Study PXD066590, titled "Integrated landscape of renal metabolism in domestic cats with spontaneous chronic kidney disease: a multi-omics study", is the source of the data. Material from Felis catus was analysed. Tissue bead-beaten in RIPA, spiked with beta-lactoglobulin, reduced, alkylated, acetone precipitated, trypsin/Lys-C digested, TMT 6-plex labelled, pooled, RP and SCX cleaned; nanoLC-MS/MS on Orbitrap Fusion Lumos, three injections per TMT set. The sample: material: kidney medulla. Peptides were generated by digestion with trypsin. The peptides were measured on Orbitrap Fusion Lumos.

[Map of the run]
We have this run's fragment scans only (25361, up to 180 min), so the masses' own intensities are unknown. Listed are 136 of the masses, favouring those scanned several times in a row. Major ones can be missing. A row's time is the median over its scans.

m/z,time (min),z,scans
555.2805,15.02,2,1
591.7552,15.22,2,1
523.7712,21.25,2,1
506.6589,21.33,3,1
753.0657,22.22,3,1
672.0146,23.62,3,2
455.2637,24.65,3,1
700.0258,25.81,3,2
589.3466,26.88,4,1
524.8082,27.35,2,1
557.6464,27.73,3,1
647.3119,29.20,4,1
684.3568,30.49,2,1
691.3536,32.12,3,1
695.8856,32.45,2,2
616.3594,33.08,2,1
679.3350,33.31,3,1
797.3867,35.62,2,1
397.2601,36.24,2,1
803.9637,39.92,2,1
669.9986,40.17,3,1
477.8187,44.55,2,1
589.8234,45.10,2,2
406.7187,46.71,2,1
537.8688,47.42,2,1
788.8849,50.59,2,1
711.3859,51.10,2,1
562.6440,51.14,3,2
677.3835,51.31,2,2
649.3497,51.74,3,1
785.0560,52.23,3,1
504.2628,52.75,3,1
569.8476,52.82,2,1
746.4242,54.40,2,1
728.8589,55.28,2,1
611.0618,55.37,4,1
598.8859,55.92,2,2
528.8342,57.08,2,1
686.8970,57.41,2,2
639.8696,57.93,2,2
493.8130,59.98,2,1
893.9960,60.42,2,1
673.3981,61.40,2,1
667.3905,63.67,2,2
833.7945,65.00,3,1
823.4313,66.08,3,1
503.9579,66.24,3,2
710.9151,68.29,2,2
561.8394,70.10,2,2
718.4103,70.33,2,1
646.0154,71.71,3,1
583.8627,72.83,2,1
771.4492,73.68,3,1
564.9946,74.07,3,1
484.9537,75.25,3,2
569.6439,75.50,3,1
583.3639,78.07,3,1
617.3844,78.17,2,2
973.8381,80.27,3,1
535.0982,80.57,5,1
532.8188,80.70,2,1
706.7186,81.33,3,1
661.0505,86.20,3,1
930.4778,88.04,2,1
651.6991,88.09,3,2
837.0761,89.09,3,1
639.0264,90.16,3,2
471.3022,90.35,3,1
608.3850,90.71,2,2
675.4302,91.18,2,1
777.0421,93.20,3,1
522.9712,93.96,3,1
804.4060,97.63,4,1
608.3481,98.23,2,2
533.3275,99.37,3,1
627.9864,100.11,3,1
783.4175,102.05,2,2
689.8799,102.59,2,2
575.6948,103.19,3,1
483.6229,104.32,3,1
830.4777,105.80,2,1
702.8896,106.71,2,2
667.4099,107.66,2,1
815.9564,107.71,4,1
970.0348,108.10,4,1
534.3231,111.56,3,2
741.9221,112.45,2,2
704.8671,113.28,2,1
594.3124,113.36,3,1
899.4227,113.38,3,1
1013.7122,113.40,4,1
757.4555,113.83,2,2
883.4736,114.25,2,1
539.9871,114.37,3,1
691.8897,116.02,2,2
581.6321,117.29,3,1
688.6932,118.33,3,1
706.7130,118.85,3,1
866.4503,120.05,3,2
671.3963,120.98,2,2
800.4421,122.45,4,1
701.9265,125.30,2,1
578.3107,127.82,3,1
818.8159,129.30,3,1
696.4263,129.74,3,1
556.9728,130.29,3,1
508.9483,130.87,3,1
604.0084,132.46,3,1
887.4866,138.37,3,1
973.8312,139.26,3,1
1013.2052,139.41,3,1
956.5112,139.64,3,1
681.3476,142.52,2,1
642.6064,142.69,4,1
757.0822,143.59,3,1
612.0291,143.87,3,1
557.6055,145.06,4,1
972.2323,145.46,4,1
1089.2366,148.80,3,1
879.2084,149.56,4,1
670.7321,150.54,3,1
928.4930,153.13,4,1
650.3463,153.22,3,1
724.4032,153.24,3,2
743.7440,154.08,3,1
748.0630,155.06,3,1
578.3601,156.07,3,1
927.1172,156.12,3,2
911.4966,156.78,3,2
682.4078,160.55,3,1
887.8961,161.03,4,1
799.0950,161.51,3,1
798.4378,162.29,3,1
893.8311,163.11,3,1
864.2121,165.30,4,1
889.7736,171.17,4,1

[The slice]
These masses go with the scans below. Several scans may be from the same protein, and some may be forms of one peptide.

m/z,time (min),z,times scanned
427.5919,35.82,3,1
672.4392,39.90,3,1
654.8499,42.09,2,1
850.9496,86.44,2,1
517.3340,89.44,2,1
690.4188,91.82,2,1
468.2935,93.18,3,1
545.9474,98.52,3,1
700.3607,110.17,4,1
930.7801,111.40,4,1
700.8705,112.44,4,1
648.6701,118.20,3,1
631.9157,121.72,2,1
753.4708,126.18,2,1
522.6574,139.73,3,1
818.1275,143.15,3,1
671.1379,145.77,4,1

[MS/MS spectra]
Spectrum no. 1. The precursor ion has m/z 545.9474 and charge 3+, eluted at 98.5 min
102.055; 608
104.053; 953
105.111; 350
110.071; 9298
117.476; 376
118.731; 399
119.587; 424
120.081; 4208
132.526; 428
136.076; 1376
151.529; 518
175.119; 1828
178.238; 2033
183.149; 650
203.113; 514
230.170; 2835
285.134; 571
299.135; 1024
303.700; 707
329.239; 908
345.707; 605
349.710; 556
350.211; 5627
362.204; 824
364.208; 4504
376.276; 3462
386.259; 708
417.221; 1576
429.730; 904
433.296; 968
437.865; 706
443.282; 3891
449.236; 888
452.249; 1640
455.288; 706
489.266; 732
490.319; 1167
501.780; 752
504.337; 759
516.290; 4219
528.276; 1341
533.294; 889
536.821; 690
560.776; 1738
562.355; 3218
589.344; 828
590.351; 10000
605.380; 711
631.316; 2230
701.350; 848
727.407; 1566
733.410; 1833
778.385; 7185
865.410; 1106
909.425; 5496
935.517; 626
Fragment assignments: 175.119 y1+ +R; 417.221 y4+ +GGQ; 516.290 y5+ +V; 631.316 y6+ +D; 778.385 y7+ +F; 909.425 y8+ +M; 329.239 b1+ +[TMT6plex]-V; 443.282 b2+ +N; 590.351 b3+ +F; 727.407 b4+ +H; 364.208 b4++; 429.730 b5++ +M; 560.776 b7++ +FD; 562.355 a3+; 285.134 int. FH; 104.053 Imm-M; 110.071 Imm-H; 120.081 Imm-F; 230.170 tag ion
First choice: [TMT6plex]-VNFHMFDVGGQR
How sure: high, 99%
Other contenders: n/a

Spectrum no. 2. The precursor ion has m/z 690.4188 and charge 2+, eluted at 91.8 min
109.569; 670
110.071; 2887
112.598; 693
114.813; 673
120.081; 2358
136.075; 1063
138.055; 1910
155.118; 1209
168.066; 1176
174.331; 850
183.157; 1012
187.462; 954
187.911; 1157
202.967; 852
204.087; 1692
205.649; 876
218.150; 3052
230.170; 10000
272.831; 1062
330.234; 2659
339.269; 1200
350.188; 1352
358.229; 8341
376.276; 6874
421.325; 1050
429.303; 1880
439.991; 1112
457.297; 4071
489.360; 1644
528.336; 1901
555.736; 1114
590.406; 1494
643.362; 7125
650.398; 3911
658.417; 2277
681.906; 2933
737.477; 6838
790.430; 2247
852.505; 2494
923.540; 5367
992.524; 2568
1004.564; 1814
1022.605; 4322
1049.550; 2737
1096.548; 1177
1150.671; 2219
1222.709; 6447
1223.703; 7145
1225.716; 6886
Fragment assignments: 376.276 y1+ +K[TMT6plex]; 489.360 y2+ +L; 590.406 y3+ +T; 737.477 y4+ +F; 852.505 y5+ +D; 923.540 y6+ +A; 1022.605 y7+ +V; 358.229 b1+ +[TMT6plex]-Q; 457.297 b2+ +V; 528.336 b3+ +A; 643.362 b4+ +D; 790.430 b5+ +F; 1004.564 b7+ +TL; 330.234 a1+; 429.303 a2+; 681.906 parent-NH3++; 120.081 Imm-F; 230.170 tag ion
First choice: [TMT6plex]-QVADFTLK[TMT6plex]
How sure: high, 99%
Other contenders: n/a

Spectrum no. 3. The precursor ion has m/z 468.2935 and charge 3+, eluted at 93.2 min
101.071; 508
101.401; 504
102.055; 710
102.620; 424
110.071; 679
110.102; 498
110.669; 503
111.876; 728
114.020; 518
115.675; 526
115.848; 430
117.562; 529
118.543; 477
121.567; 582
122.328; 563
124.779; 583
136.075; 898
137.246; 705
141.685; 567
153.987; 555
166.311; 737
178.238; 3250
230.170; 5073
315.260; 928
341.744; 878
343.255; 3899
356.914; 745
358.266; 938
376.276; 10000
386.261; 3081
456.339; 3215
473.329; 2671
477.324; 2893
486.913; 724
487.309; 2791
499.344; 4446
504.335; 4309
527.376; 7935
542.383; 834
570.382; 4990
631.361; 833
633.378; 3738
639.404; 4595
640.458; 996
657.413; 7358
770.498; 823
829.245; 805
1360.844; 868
Fragment assignments: 376.276 y1+ +K[TMT6plex]; 504.335 y2+ +Q; 633.378 y3+ +E; 386.261 b2+ +[TMT6plex]-GV; 499.344 b3+ +L; 570.382 b4+ +A; 657.413 b5+ +S; 770.498 b6+ +L; 487.309 y2-NH3+; 639.404 b5-H2O+; 358.266 a2+; 542.383 a4+; 101.071 Imm-Q; 102.055 Imm-E; 230.170 tag ion
First choice: [TMT6plex]-GVLASLEQK[TMT6plex]
How sure: high, 99%
Other contenders: n/a

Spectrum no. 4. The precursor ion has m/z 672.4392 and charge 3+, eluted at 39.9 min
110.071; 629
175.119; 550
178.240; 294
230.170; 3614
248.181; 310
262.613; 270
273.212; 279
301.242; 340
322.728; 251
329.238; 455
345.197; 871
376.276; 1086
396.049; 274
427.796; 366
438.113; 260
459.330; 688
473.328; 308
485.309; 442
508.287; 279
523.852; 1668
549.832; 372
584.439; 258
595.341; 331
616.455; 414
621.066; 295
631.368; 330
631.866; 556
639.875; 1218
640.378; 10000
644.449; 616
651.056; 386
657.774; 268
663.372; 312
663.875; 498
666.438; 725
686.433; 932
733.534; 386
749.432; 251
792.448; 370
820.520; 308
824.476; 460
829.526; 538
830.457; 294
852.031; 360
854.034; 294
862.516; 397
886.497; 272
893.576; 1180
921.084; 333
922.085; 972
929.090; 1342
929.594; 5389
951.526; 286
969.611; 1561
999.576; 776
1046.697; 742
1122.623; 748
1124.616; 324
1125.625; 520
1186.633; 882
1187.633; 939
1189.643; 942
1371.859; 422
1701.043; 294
Fragment assignments: 376.276 y1+ +K[TMT6plex]; 733.534 y2+ +K[TMT6plex]; 459.330 y4++ +AL; 1046.697 y5+ +E; 523.852 y5++; 1371.859 y8+ +PLD; 686.433 y8++; 644.449 b2+ +[TMT6plex]-GK[TMT6plex]; 322.728 b2++; 427.796 b4++ +PL; 969.611 b5+ +D; 485.309 b5++; 549.832 b6++ +E; 820.520 b9++ +ALK[TMT6plex]; 616.455 a2+; 666.438 parent-H2O+++; 230.170 tag ion
First choice: [TMT6plex]-GK[TMT6plex]PLDEALK[TMT6plex]K[TMT6plex]
How sure: high, 99%
Other contenders: n/a

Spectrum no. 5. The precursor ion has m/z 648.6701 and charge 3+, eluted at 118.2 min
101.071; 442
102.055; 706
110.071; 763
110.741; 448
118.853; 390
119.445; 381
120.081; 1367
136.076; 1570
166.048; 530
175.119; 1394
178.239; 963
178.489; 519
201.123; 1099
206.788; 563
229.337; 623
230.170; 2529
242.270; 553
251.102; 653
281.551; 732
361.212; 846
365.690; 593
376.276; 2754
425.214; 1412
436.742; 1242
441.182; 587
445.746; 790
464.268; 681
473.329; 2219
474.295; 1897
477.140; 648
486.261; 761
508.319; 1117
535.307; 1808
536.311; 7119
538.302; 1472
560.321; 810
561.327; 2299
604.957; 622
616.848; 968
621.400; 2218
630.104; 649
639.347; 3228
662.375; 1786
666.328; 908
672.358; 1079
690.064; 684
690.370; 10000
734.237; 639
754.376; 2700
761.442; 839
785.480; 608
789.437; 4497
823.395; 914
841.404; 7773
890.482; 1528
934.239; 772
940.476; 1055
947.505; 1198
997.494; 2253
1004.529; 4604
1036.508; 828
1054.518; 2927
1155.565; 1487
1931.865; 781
Fragment assignments: 175.119 y1+ +R; 425.214 y3+ +SY; 538.302 y4+ +I; 639.347 y5+ +T; 754.376 y6+ +D; 841.404 y7+ +S; 940.476 y8+ +V; 997.494 y9+ +G; 1054.518 y10+ +G; 1155.565 y11+ +T; 361.212 b1+ +[TMT6plex]-M; 474.295 b2+ +I; 561.327 b3+ +S; 690.370 b4+ +E; 789.437 b5+ +V; 890.482 b6+ +T; 947.505 b7+ +G; 1004.529 b8+ +G; 823.395 y7-H2O+; 1036.508 y10-H2O+; 672.358 b4-H2O+; 662.375 a4+; 761.442 a5+; 201.123 int. IS; 251.102 int. SY; 102.055 Imm-E; 136.076 Imm-Y; 230.170 tag ion
First choice: [TMT6plex]-MISEVTGGVSDTISYR
How sure: high, 99%
Other contenders: n/a

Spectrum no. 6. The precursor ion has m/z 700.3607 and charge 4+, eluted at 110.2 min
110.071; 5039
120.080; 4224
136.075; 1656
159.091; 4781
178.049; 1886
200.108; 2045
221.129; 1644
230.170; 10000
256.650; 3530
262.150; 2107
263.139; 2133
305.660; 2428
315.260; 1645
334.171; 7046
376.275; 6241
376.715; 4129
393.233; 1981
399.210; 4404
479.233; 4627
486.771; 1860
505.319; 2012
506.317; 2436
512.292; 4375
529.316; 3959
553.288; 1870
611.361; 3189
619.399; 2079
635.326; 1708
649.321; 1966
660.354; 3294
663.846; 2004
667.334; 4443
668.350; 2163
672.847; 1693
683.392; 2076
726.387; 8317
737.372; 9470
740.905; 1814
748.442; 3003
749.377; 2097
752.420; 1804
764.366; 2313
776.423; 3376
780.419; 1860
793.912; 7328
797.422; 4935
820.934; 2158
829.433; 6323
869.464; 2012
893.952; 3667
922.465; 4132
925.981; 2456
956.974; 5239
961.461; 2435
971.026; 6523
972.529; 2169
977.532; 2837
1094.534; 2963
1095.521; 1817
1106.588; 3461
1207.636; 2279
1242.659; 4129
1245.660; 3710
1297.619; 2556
Fragment assignments: 262.150 y2+ +SR; 399.210 y3+ +H; 200.108 y3++; 512.292 y4+ +L; 256.650 y4++; 611.361 y5+ +V; 726.387 y6+ +D; 797.422 y7+ +A; 393.233 b1+ +[TMT6plex]-Y; 506.317 b2+ +L; 619.399 b3+ +L; 748.442 b4+ +E; 1106.588 b8+; 1207.636 b9+ +T; 672.847 b10++ +H; 737.372 b11++ +E; 793.912 b12++ +L; 829.433 b13++ +A; 893.952 b14++ +E; 922.465 b15++ +G; 1094.534 b19++; 663.846 b10-H2O++; 956.974 b16-H2O++; 110.071 Imm-H; 136.075 Imm-Y; 230.170 tag ion
First choice: [TMT6plex]-YLLEGTAETHELAEGSAADVLHSR
How sure: high, 99%
Other contenders: n/a

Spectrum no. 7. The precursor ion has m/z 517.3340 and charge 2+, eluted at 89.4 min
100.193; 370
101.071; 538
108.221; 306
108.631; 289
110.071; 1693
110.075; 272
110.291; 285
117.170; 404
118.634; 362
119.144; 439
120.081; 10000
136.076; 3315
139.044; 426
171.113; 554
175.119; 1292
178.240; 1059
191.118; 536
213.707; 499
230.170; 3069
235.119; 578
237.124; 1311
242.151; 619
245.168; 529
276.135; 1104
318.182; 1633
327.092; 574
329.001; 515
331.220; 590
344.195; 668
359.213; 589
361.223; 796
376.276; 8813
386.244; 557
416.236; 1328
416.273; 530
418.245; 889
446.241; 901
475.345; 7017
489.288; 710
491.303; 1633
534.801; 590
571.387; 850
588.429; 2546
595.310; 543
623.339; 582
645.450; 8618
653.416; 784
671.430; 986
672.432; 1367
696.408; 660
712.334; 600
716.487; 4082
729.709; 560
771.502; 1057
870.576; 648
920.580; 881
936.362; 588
Fragment assignments: 376.276 y1+ +K[TMT6plex]; 475.345 y2+ +V; 588.429 y3+ +L; 645.450 y4+ +G; 716.487 y5+ +A; 920.580 y7+ +GF; 171.113 b2+ +LG; 318.182 b3+ +F; 446.241 b5+ +AG; 418.245 a5+; 242.151 int. AGL; 276.135 int. GFA; 120.081 Imm-F; 230.170 tag ion
First choice: LGFAGLVK[TMT6plex]
How sure: high, 99%
Other contenders: n/a

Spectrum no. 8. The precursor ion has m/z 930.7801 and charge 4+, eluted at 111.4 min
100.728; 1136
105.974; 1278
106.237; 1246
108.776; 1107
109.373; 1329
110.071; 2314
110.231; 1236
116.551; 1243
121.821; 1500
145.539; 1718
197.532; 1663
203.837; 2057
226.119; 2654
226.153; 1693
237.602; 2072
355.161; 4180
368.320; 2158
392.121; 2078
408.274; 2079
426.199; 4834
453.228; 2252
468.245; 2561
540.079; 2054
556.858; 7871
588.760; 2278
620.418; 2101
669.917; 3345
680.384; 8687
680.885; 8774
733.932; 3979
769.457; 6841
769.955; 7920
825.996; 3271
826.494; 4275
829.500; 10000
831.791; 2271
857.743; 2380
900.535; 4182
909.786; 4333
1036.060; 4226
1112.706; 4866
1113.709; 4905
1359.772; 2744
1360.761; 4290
Fragment assignments: 829.500 y5+; 900.535 y6+ +A; 1359.772 y10+; 680.384 y10++; 1360.761 y22++; 408.274 b3++ +[TMT6plex]-K[TMT6plex]VE; 1112.706 b6+ +SPL; 556.858 b6++; 733.932 b9++ +PQE; 769.457 b10++ +A; 825.996 b11++ +I; 226.119 int. PQ; 355.161 int. PQE; 426.199 int. PQEA; 468.245 int. LPQE; 110.071 Imm-H; 680.885 y10++ M+1; 769.955 b10++ M+1; 826.494 b11++ M+1; 1113.709 b6+ M+1
First choice: [TMT6plex]-K[TMT6plex]VESPLPQEAIPLQEELPPHQAPVEQK[TMT6plex] selected as M+1
How sure: fairly high, 90%
Other contenders: n/a

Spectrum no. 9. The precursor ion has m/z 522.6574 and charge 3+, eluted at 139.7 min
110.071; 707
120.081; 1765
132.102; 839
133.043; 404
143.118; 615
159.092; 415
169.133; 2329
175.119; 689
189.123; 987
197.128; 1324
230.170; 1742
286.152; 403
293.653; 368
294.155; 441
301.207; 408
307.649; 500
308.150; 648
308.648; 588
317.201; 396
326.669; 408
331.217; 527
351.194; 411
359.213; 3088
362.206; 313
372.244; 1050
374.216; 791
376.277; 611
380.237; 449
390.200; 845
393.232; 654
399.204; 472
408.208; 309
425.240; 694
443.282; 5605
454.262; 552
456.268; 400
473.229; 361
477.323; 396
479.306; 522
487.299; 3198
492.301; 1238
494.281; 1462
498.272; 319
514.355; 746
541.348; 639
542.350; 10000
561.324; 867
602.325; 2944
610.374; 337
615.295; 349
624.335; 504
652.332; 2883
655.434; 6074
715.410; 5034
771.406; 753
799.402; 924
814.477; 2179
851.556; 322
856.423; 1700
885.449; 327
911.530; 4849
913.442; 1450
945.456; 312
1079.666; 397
Fragment assignments: 175.119 y1+ +R; 374.216 y3+ +AQ; 487.299 y4+ +L; 602.325 y5+ +D; 715.410 y6+ +L; 814.477 y7+ +V; 911.530 y8+ +P; 456.268 y8++; 301.207 b1+ +[TMT6plex]-A; 372.244 b2+ +A; 443.282 b3+ +A; 542.350 b4+ +V; 655.434 b5+ +L; 851.556 b7+ +PV; 1079.666 b9+ +LD; 286.152 y2-NH3+; 514.355 a4+; 169.133 int. PV-CO; 197.128 int. PV; 425.240 int. PVLD; 230.170 tag ion
First choice: [TMT6plex]-AAAVLPVLDLAQR
How sure: high, 99%
Other contenders: n/a

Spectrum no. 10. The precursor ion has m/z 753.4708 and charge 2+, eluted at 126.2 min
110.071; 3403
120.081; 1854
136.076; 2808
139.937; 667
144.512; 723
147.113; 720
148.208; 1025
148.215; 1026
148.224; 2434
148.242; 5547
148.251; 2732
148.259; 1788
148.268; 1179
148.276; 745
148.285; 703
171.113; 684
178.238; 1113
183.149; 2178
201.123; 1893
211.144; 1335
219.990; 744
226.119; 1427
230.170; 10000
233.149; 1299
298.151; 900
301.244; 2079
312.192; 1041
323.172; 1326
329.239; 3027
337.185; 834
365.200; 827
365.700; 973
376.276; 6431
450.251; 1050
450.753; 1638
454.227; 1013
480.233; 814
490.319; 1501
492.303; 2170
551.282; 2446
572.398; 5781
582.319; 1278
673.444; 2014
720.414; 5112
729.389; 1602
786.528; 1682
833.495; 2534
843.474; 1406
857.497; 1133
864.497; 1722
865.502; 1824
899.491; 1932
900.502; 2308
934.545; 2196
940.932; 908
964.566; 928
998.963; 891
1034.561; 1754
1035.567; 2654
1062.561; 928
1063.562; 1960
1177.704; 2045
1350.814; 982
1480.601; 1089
Fragment assignments: 376.276 y1+ +K[TMT6plex]; 572.398 y3+ +PV; 673.444 y4+ +T; 786.528 y5+ +L; 1177.704 y8+ +YLD; 329.239 b1+ +[TMT6plex]-V; 492.303 b2+ +Y; 720.414 b4+ +LD; 833.495 b5+ +L; 934.545 b6+ +T; 301.244 a1+; 312.192 int. LTP; 136.076 Imm-Y; 230.170 tag ion
First choice: [TMT6plex]-VYLDLTPVK[TMT6plex]
How sure: high, 99%
Other contenders: n/a

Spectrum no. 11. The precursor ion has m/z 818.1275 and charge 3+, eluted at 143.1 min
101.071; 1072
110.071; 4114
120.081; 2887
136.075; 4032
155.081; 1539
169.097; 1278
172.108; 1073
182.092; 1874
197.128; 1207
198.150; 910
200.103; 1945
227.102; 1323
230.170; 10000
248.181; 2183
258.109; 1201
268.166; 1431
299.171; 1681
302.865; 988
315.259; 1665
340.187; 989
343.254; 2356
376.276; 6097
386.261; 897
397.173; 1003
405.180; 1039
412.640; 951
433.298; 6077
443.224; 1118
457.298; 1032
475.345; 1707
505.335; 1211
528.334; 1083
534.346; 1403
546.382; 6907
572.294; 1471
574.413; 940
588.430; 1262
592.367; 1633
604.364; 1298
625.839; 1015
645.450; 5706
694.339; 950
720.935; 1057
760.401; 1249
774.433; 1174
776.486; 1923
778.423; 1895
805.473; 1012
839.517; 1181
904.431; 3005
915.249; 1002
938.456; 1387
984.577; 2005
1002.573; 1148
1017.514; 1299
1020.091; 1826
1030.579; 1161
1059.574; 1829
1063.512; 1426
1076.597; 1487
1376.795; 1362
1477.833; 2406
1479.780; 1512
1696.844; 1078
Fragment assignments: 376.276 y1+ +K[TMT6plex]; 433.298 y2+ +G; 546.382 y3+ +L; 645.450 y4+ +V; 776.486 y5+ +M; 984.577 y13++; 1020.091 y14++ +A; 200.103 b2+ +QA; 299.171 b3+ +V; 1076.597 b8+; 182.092 b2-H2O+; 397.173 b4-NH3+; 1059.574 b8-NH3+; 101.071 a1+; 172.108 a2+; 405.180 int. FEQ; 592.367 int. SFK[TMT6plex]; 120.081 Imm-F; 230.170 tag ion
First choice: QAVDASFK[TMT6plex]PVFEQMVLGK[TMT6plex]
How sure: high, 99%
Other contenders: n/a

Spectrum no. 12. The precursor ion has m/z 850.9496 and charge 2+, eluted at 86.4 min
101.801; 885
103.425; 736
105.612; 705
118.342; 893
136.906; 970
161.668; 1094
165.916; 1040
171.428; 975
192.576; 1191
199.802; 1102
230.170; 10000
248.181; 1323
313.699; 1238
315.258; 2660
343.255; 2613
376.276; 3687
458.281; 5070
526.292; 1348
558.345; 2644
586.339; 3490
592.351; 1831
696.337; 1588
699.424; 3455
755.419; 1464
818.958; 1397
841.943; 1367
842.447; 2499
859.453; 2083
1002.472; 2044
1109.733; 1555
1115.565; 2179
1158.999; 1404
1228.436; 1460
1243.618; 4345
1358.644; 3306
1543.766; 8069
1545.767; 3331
Fragment assignments: 376.276 y1+ +K[TMT6plex]; 592.351 y3+ +SE; 755.419 y4+ +Y; 842.447 y5+ +S; 1002.472 y6+ +C[Carbamidomethyl]; 1115.565 y7+ +L; 1243.618 y9+ +GA; 1358.644 y10+ +D; 343.255 b1+ +[TMT6plex]-L; 458.281 b2+ +D; 586.339 b4+ +GA; 699.424 b5+ +L; 859.453 b6+ +C[Carbamidomethyl]; 315.258 a1+; 558.345 a4+; 841.943 parent-H2O++; 230.170 tag ion
First choice: [TMT6plex]-LDGALC[Carbamidomethyl]SYSEK[TMT6plex]
How sure: high, 99%
Other contenders: n/a

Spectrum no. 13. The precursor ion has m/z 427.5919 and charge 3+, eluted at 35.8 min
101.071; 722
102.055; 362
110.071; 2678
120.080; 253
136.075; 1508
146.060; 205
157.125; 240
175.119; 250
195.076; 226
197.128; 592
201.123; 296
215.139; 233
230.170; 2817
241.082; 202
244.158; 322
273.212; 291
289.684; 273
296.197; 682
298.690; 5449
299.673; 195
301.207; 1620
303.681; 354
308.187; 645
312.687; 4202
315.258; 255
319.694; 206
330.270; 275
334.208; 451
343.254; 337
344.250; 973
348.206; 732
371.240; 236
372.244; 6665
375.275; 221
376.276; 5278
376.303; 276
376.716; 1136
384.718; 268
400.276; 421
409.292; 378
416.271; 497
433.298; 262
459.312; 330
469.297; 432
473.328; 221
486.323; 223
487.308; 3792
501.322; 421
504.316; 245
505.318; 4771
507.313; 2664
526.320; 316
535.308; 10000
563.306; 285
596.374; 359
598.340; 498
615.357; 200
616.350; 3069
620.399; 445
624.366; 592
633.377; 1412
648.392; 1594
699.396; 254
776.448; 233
Fragment assignments: 376.276 y1+ +K[TMT6plex]; 505.318 y2+ +E; 633.377 y3+ +Q; 301.207 b1+ +[TMT6plex]-A; 372.244 b2+ +A; 535.308 b3+ +Y; 648.392 b4+ +L; 776.448 b5+ +Q; 487.308 y2-H2O+; 244.158 y2-H2O++; 616.350 y3-NH3+; 308.187 y3-H2O++; 273.212 a1+; 344.250 a2+; 507.313 a3+; 620.399 a4+; 101.071 Imm-Q; 102.055 Imm-E; 136.075 Imm-Y; 230.170 tag ion
First choice: [TMT6plex]-AAYLQEK[TMT6plex]
How sure: high, 98%
Other contenders: n/a

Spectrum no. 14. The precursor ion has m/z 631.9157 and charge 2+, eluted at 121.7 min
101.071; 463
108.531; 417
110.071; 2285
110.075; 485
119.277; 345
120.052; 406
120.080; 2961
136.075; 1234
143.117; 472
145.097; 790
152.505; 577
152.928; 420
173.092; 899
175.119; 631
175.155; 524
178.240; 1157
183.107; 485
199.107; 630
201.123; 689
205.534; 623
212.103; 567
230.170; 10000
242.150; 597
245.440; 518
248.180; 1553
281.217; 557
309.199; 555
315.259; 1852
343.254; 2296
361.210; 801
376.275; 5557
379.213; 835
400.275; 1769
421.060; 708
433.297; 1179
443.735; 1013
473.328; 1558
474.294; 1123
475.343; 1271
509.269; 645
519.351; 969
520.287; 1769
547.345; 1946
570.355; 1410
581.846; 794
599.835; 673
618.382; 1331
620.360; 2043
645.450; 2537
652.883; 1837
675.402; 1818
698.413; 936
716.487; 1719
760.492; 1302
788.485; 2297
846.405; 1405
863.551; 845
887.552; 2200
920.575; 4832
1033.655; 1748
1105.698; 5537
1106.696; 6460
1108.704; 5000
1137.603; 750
Compared with scan 7, the neutral mass is about 229.16 Da heavier. The peaks in common include scan 7's y1+, y2+, y4+, y5+ and y7+. Shifted by that mass: that scan's b2+ to 400.275, b3+ to 547.345, b5+ to 675.402.
Fragment assignments: 376.275 y1+ +K[TMT6plex]; 475.343 y2+ +V; 645.450 y4+ +GL; 716.487 y5+ +A; 863.551 y6+ +F; 920.575 y7+ +G; 343.254 b1+ +[TMT6plex]-L; 400.275 b2+ +G; 547.345 b3+ +F; 618.382 b4+ +A; 675.402 b5+ +G; 788.485 b6+ +L; 887.552 b7+ +V; 315.259 a1+; 519.351 a3+; 760.492 a6+; 242.150 int. AGL; 120.080 Imm-F; 230.170 tag ion
First choice: [TMT6plex]-LGFAGLVK[TMT6plex]
How sure: high, 99%
Other contenders: n/a

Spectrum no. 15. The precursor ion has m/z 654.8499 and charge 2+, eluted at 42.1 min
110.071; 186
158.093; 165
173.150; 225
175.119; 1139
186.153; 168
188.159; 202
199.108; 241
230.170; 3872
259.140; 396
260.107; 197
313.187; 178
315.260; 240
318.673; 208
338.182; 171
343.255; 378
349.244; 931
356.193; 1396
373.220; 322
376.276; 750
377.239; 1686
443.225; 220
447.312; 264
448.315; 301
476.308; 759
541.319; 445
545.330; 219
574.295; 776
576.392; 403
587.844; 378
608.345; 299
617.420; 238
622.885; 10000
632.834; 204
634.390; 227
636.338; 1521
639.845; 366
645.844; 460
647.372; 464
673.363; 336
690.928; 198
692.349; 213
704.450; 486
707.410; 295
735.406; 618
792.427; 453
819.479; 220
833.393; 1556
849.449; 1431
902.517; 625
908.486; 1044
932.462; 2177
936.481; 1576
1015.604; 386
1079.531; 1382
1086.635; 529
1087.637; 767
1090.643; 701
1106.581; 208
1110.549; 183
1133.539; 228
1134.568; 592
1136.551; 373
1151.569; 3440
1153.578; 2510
Fragment assignments: 175.119 y1+ +R; 373.220 y3+ +PT; 259.140 y5++ +GS; 574.295 y6+ +G; 673.363 y7+ +V; 833.393 y8+ +C[Carbamidomethyl]; 932.462 y9+ +V; 377.239 b1+ +[TMT6plex]-F; 476.308 b2+ +V; 636.338 b3+ +C[Carbamidomethyl]; 735.406 b4+ +V; 792.427 b5+ +G; 849.449 b6+ +G; 936.481 b7+ +S; 158.093 y1-NH3+; 356.193 y3-NH3+; 443.225 y4-NH3+; 349.244 a1+; 448.315 a2+; 608.345 a3+; 707.410 a4+; 908.486 a7+; 645.844 parent-H2O++; 230.170 tag ion
First choice: [TMT6plex]-FVC[Carbamidomethyl]VGGSPTR
How sure: high, 99%
Other contenders: n/a

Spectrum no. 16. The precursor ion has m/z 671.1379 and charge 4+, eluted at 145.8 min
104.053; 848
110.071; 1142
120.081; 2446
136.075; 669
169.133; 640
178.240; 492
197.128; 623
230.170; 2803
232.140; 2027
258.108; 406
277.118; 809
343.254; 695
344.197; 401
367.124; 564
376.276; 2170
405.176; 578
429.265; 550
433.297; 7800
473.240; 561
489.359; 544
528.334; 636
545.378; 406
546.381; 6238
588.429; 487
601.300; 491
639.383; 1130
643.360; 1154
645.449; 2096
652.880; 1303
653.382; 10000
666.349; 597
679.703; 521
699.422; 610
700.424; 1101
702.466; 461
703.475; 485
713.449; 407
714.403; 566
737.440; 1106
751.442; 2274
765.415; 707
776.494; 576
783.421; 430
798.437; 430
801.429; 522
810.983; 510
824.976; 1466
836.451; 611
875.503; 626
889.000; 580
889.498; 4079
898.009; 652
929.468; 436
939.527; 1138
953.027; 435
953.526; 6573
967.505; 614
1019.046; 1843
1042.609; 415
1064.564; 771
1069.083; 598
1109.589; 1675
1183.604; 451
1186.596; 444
Relative to scan 11, the neutral mass is about 229.16 Da heavier. The peaks in common include scan 11's y1+, y2+, y3+, y4+ and y5+. Shifted by that mass: scan 11's b2+ to 429.265, b3+ to 528.334.
Fragment assignments: 376.276 y1+ +K[TMT6plex]; 433.297 y2+ +G; 546.381 y3+ +L; 645.449 y4+ +V; 776.494 y5+ +M; 429.265 b2+ +[TMT6plex]-QA; 528.334 b3+ +V; 643.360 b4+ +D; 714.403 b5+ +A; 801.429 b6+ +S; 653.382 b8++ +FK[TMT6plex]; 751.442 b10++ +PV; 824.976 b11++ +F; 889.498 b12++ +E; 953.526 b13++ +Q; 1019.046 b14++ +M; 1069.083 y15-NH3++; 783.421 b6-H2O+; 169.133 int. PV-CO; 197.128 int. PV; 258.108 int. EQ; 277.118 int. FE; 344.197 int. PVF; 405.176 int. FEQ; 473.240 int. PVFE; 601.300 int. PVFEQ; 104.053 Imm-M; 120.081 Imm-F; 230.170 tag ion
First choice: [TMT6plex]-QAVDASFK[TMT6plex]PVFEQMVLGK[TMT6plex]
How sure: high, 99%
Other contenders: n/a

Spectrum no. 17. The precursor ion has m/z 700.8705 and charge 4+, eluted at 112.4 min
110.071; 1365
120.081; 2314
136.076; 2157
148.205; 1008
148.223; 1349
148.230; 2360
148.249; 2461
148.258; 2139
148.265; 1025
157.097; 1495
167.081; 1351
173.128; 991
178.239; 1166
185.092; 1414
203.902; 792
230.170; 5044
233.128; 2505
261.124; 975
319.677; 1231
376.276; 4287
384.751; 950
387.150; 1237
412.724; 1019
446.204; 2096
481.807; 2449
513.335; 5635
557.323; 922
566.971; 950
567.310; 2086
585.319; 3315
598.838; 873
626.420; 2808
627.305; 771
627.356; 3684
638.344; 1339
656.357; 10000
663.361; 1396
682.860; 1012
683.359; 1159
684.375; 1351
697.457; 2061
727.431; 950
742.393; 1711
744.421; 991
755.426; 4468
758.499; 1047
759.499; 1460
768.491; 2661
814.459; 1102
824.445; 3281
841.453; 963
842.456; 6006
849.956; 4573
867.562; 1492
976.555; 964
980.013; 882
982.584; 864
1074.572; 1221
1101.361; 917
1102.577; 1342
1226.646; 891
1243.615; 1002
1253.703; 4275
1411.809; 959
Fragment assignments: 376.276 y1+ +K[TMT6plex]; 513.335 y2+ +H; 626.420 y3+ +L; 697.457 y4+ +A; 768.491 y5+ +A; 384.751 y5++; 867.562 y6+ +V; 982.584 y7+ +D; 1253.703 y10+ +PSS; 627.356 y10++; 684.375 y11++ +N; 849.956 y14++ +PSF; 566.971 y14+++; 980.013 y16++ +PY; 585.319 b5+; 656.357 b6+ +A; 755.426 b7+ +V; 842.456 b8+ +S; 1102.577 b10+ +PY; 567.310 b5-H2O+; 638.344 b6-H2O+; 824.445 b8-H2O+; 557.323 a5+; 727.431 a7+; 814.459 a8+; 1074.572 a10+; 157.097 int. SP-CO; 167.081 int. SP-H2O; 185.092 int. SP; 233.128 int. PY-CO; 261.124 int. PY; 387.150 int. PSSD; 446.204 int. PSFN; 110.071 Imm-H; 120.081 Imm-F; 136.076 Imm-Y; 230.170 tag ion
First choice: [TMT6plex]-GGPGSAVSPYPSFNPSSDVAALHK[TMT6plex]
How sure: high, 99%
Other contenders: n/a

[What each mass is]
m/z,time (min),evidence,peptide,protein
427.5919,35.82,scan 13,[TMT6plex]-AAYLQEK[TMT6plex],ANXA1
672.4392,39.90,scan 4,[TMT6plex]-GK[TMT6plex]PLDEALK[TMT6plex]K[TMT6plex],ANXA1
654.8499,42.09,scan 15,[TMT6plex]-FVC[Carbamidomethyl]VGGSPTR,UPP1
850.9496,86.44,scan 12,[TMT6plex]-LDGALC[Carbamidomethyl]SYSEK[TMT6plex],UPP1
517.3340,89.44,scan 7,LGFAGLVK[TMT6plex],CCT5
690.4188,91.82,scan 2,[TMT6plex]-QVADFTLK[TMT6plex],QPRT
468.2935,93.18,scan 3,[TMT6plex]-GVLASLEQK[TMT6plex],AFAP1L2
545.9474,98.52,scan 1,[TMT6plex]-VNFHMFDVGGQR,a variant or close relative of GNAI2
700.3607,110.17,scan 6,[TMT6plex]-YLLEGTAETHELAEGSAADVLHSR,VPS13C
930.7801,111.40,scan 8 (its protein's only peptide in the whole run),[TMT6plex]-K[TMT6plex]VESPLPQEAIPLQEELPPHQAPVEQK[TMT6plex] selected as M+1,ECM1 (rests on one peptide)
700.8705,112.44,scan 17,[TMT6plex]-GGPGSAVSPYPSFNPSSDVAALHK[TMT6plex],ANXA1
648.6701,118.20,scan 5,[TMT6plex]-MISEVTGGVSDTISYR,AIF1L
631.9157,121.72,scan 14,[TMT6plex]-LGFAGLVK[TMT6plex],CCT5
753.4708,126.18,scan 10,[TMT6plex]-VYLDLTPVK[TMT6plex],AFAP1L2
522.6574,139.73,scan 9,[TMT6plex]-AAAVLPVLDLAQR,NDUFV2
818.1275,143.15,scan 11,QAVDASFK[TMT6plex]PVFEQMVLGK[TMT6plex],UPP1
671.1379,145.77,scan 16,[TMT6plex]-QAVDASFK[TMT6plex]PVFEQMVLGK[TMT6plex],UPP1

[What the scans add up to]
- Scans 3 and 10: 2 peptides of PH domain-containing protein (AFAP1L2, A0ABI7W349). These scans cover residues 553-561 and 723-731 of its 856 residues.
- Scans 4, 13 and 17: 3 peptides of Annexin (ANXA1, A0ABI7YAP7). These scans cover residues 49-72 and 101-117 of its 364 residues.
- Scans 11, 12, 15 and 16: 3 peptides of Uridine phosphorylase 1 (UPP1, A0ABI7XSI2). These scans cover residues 94-103, 196-213 and 259-269 of its 355 residues.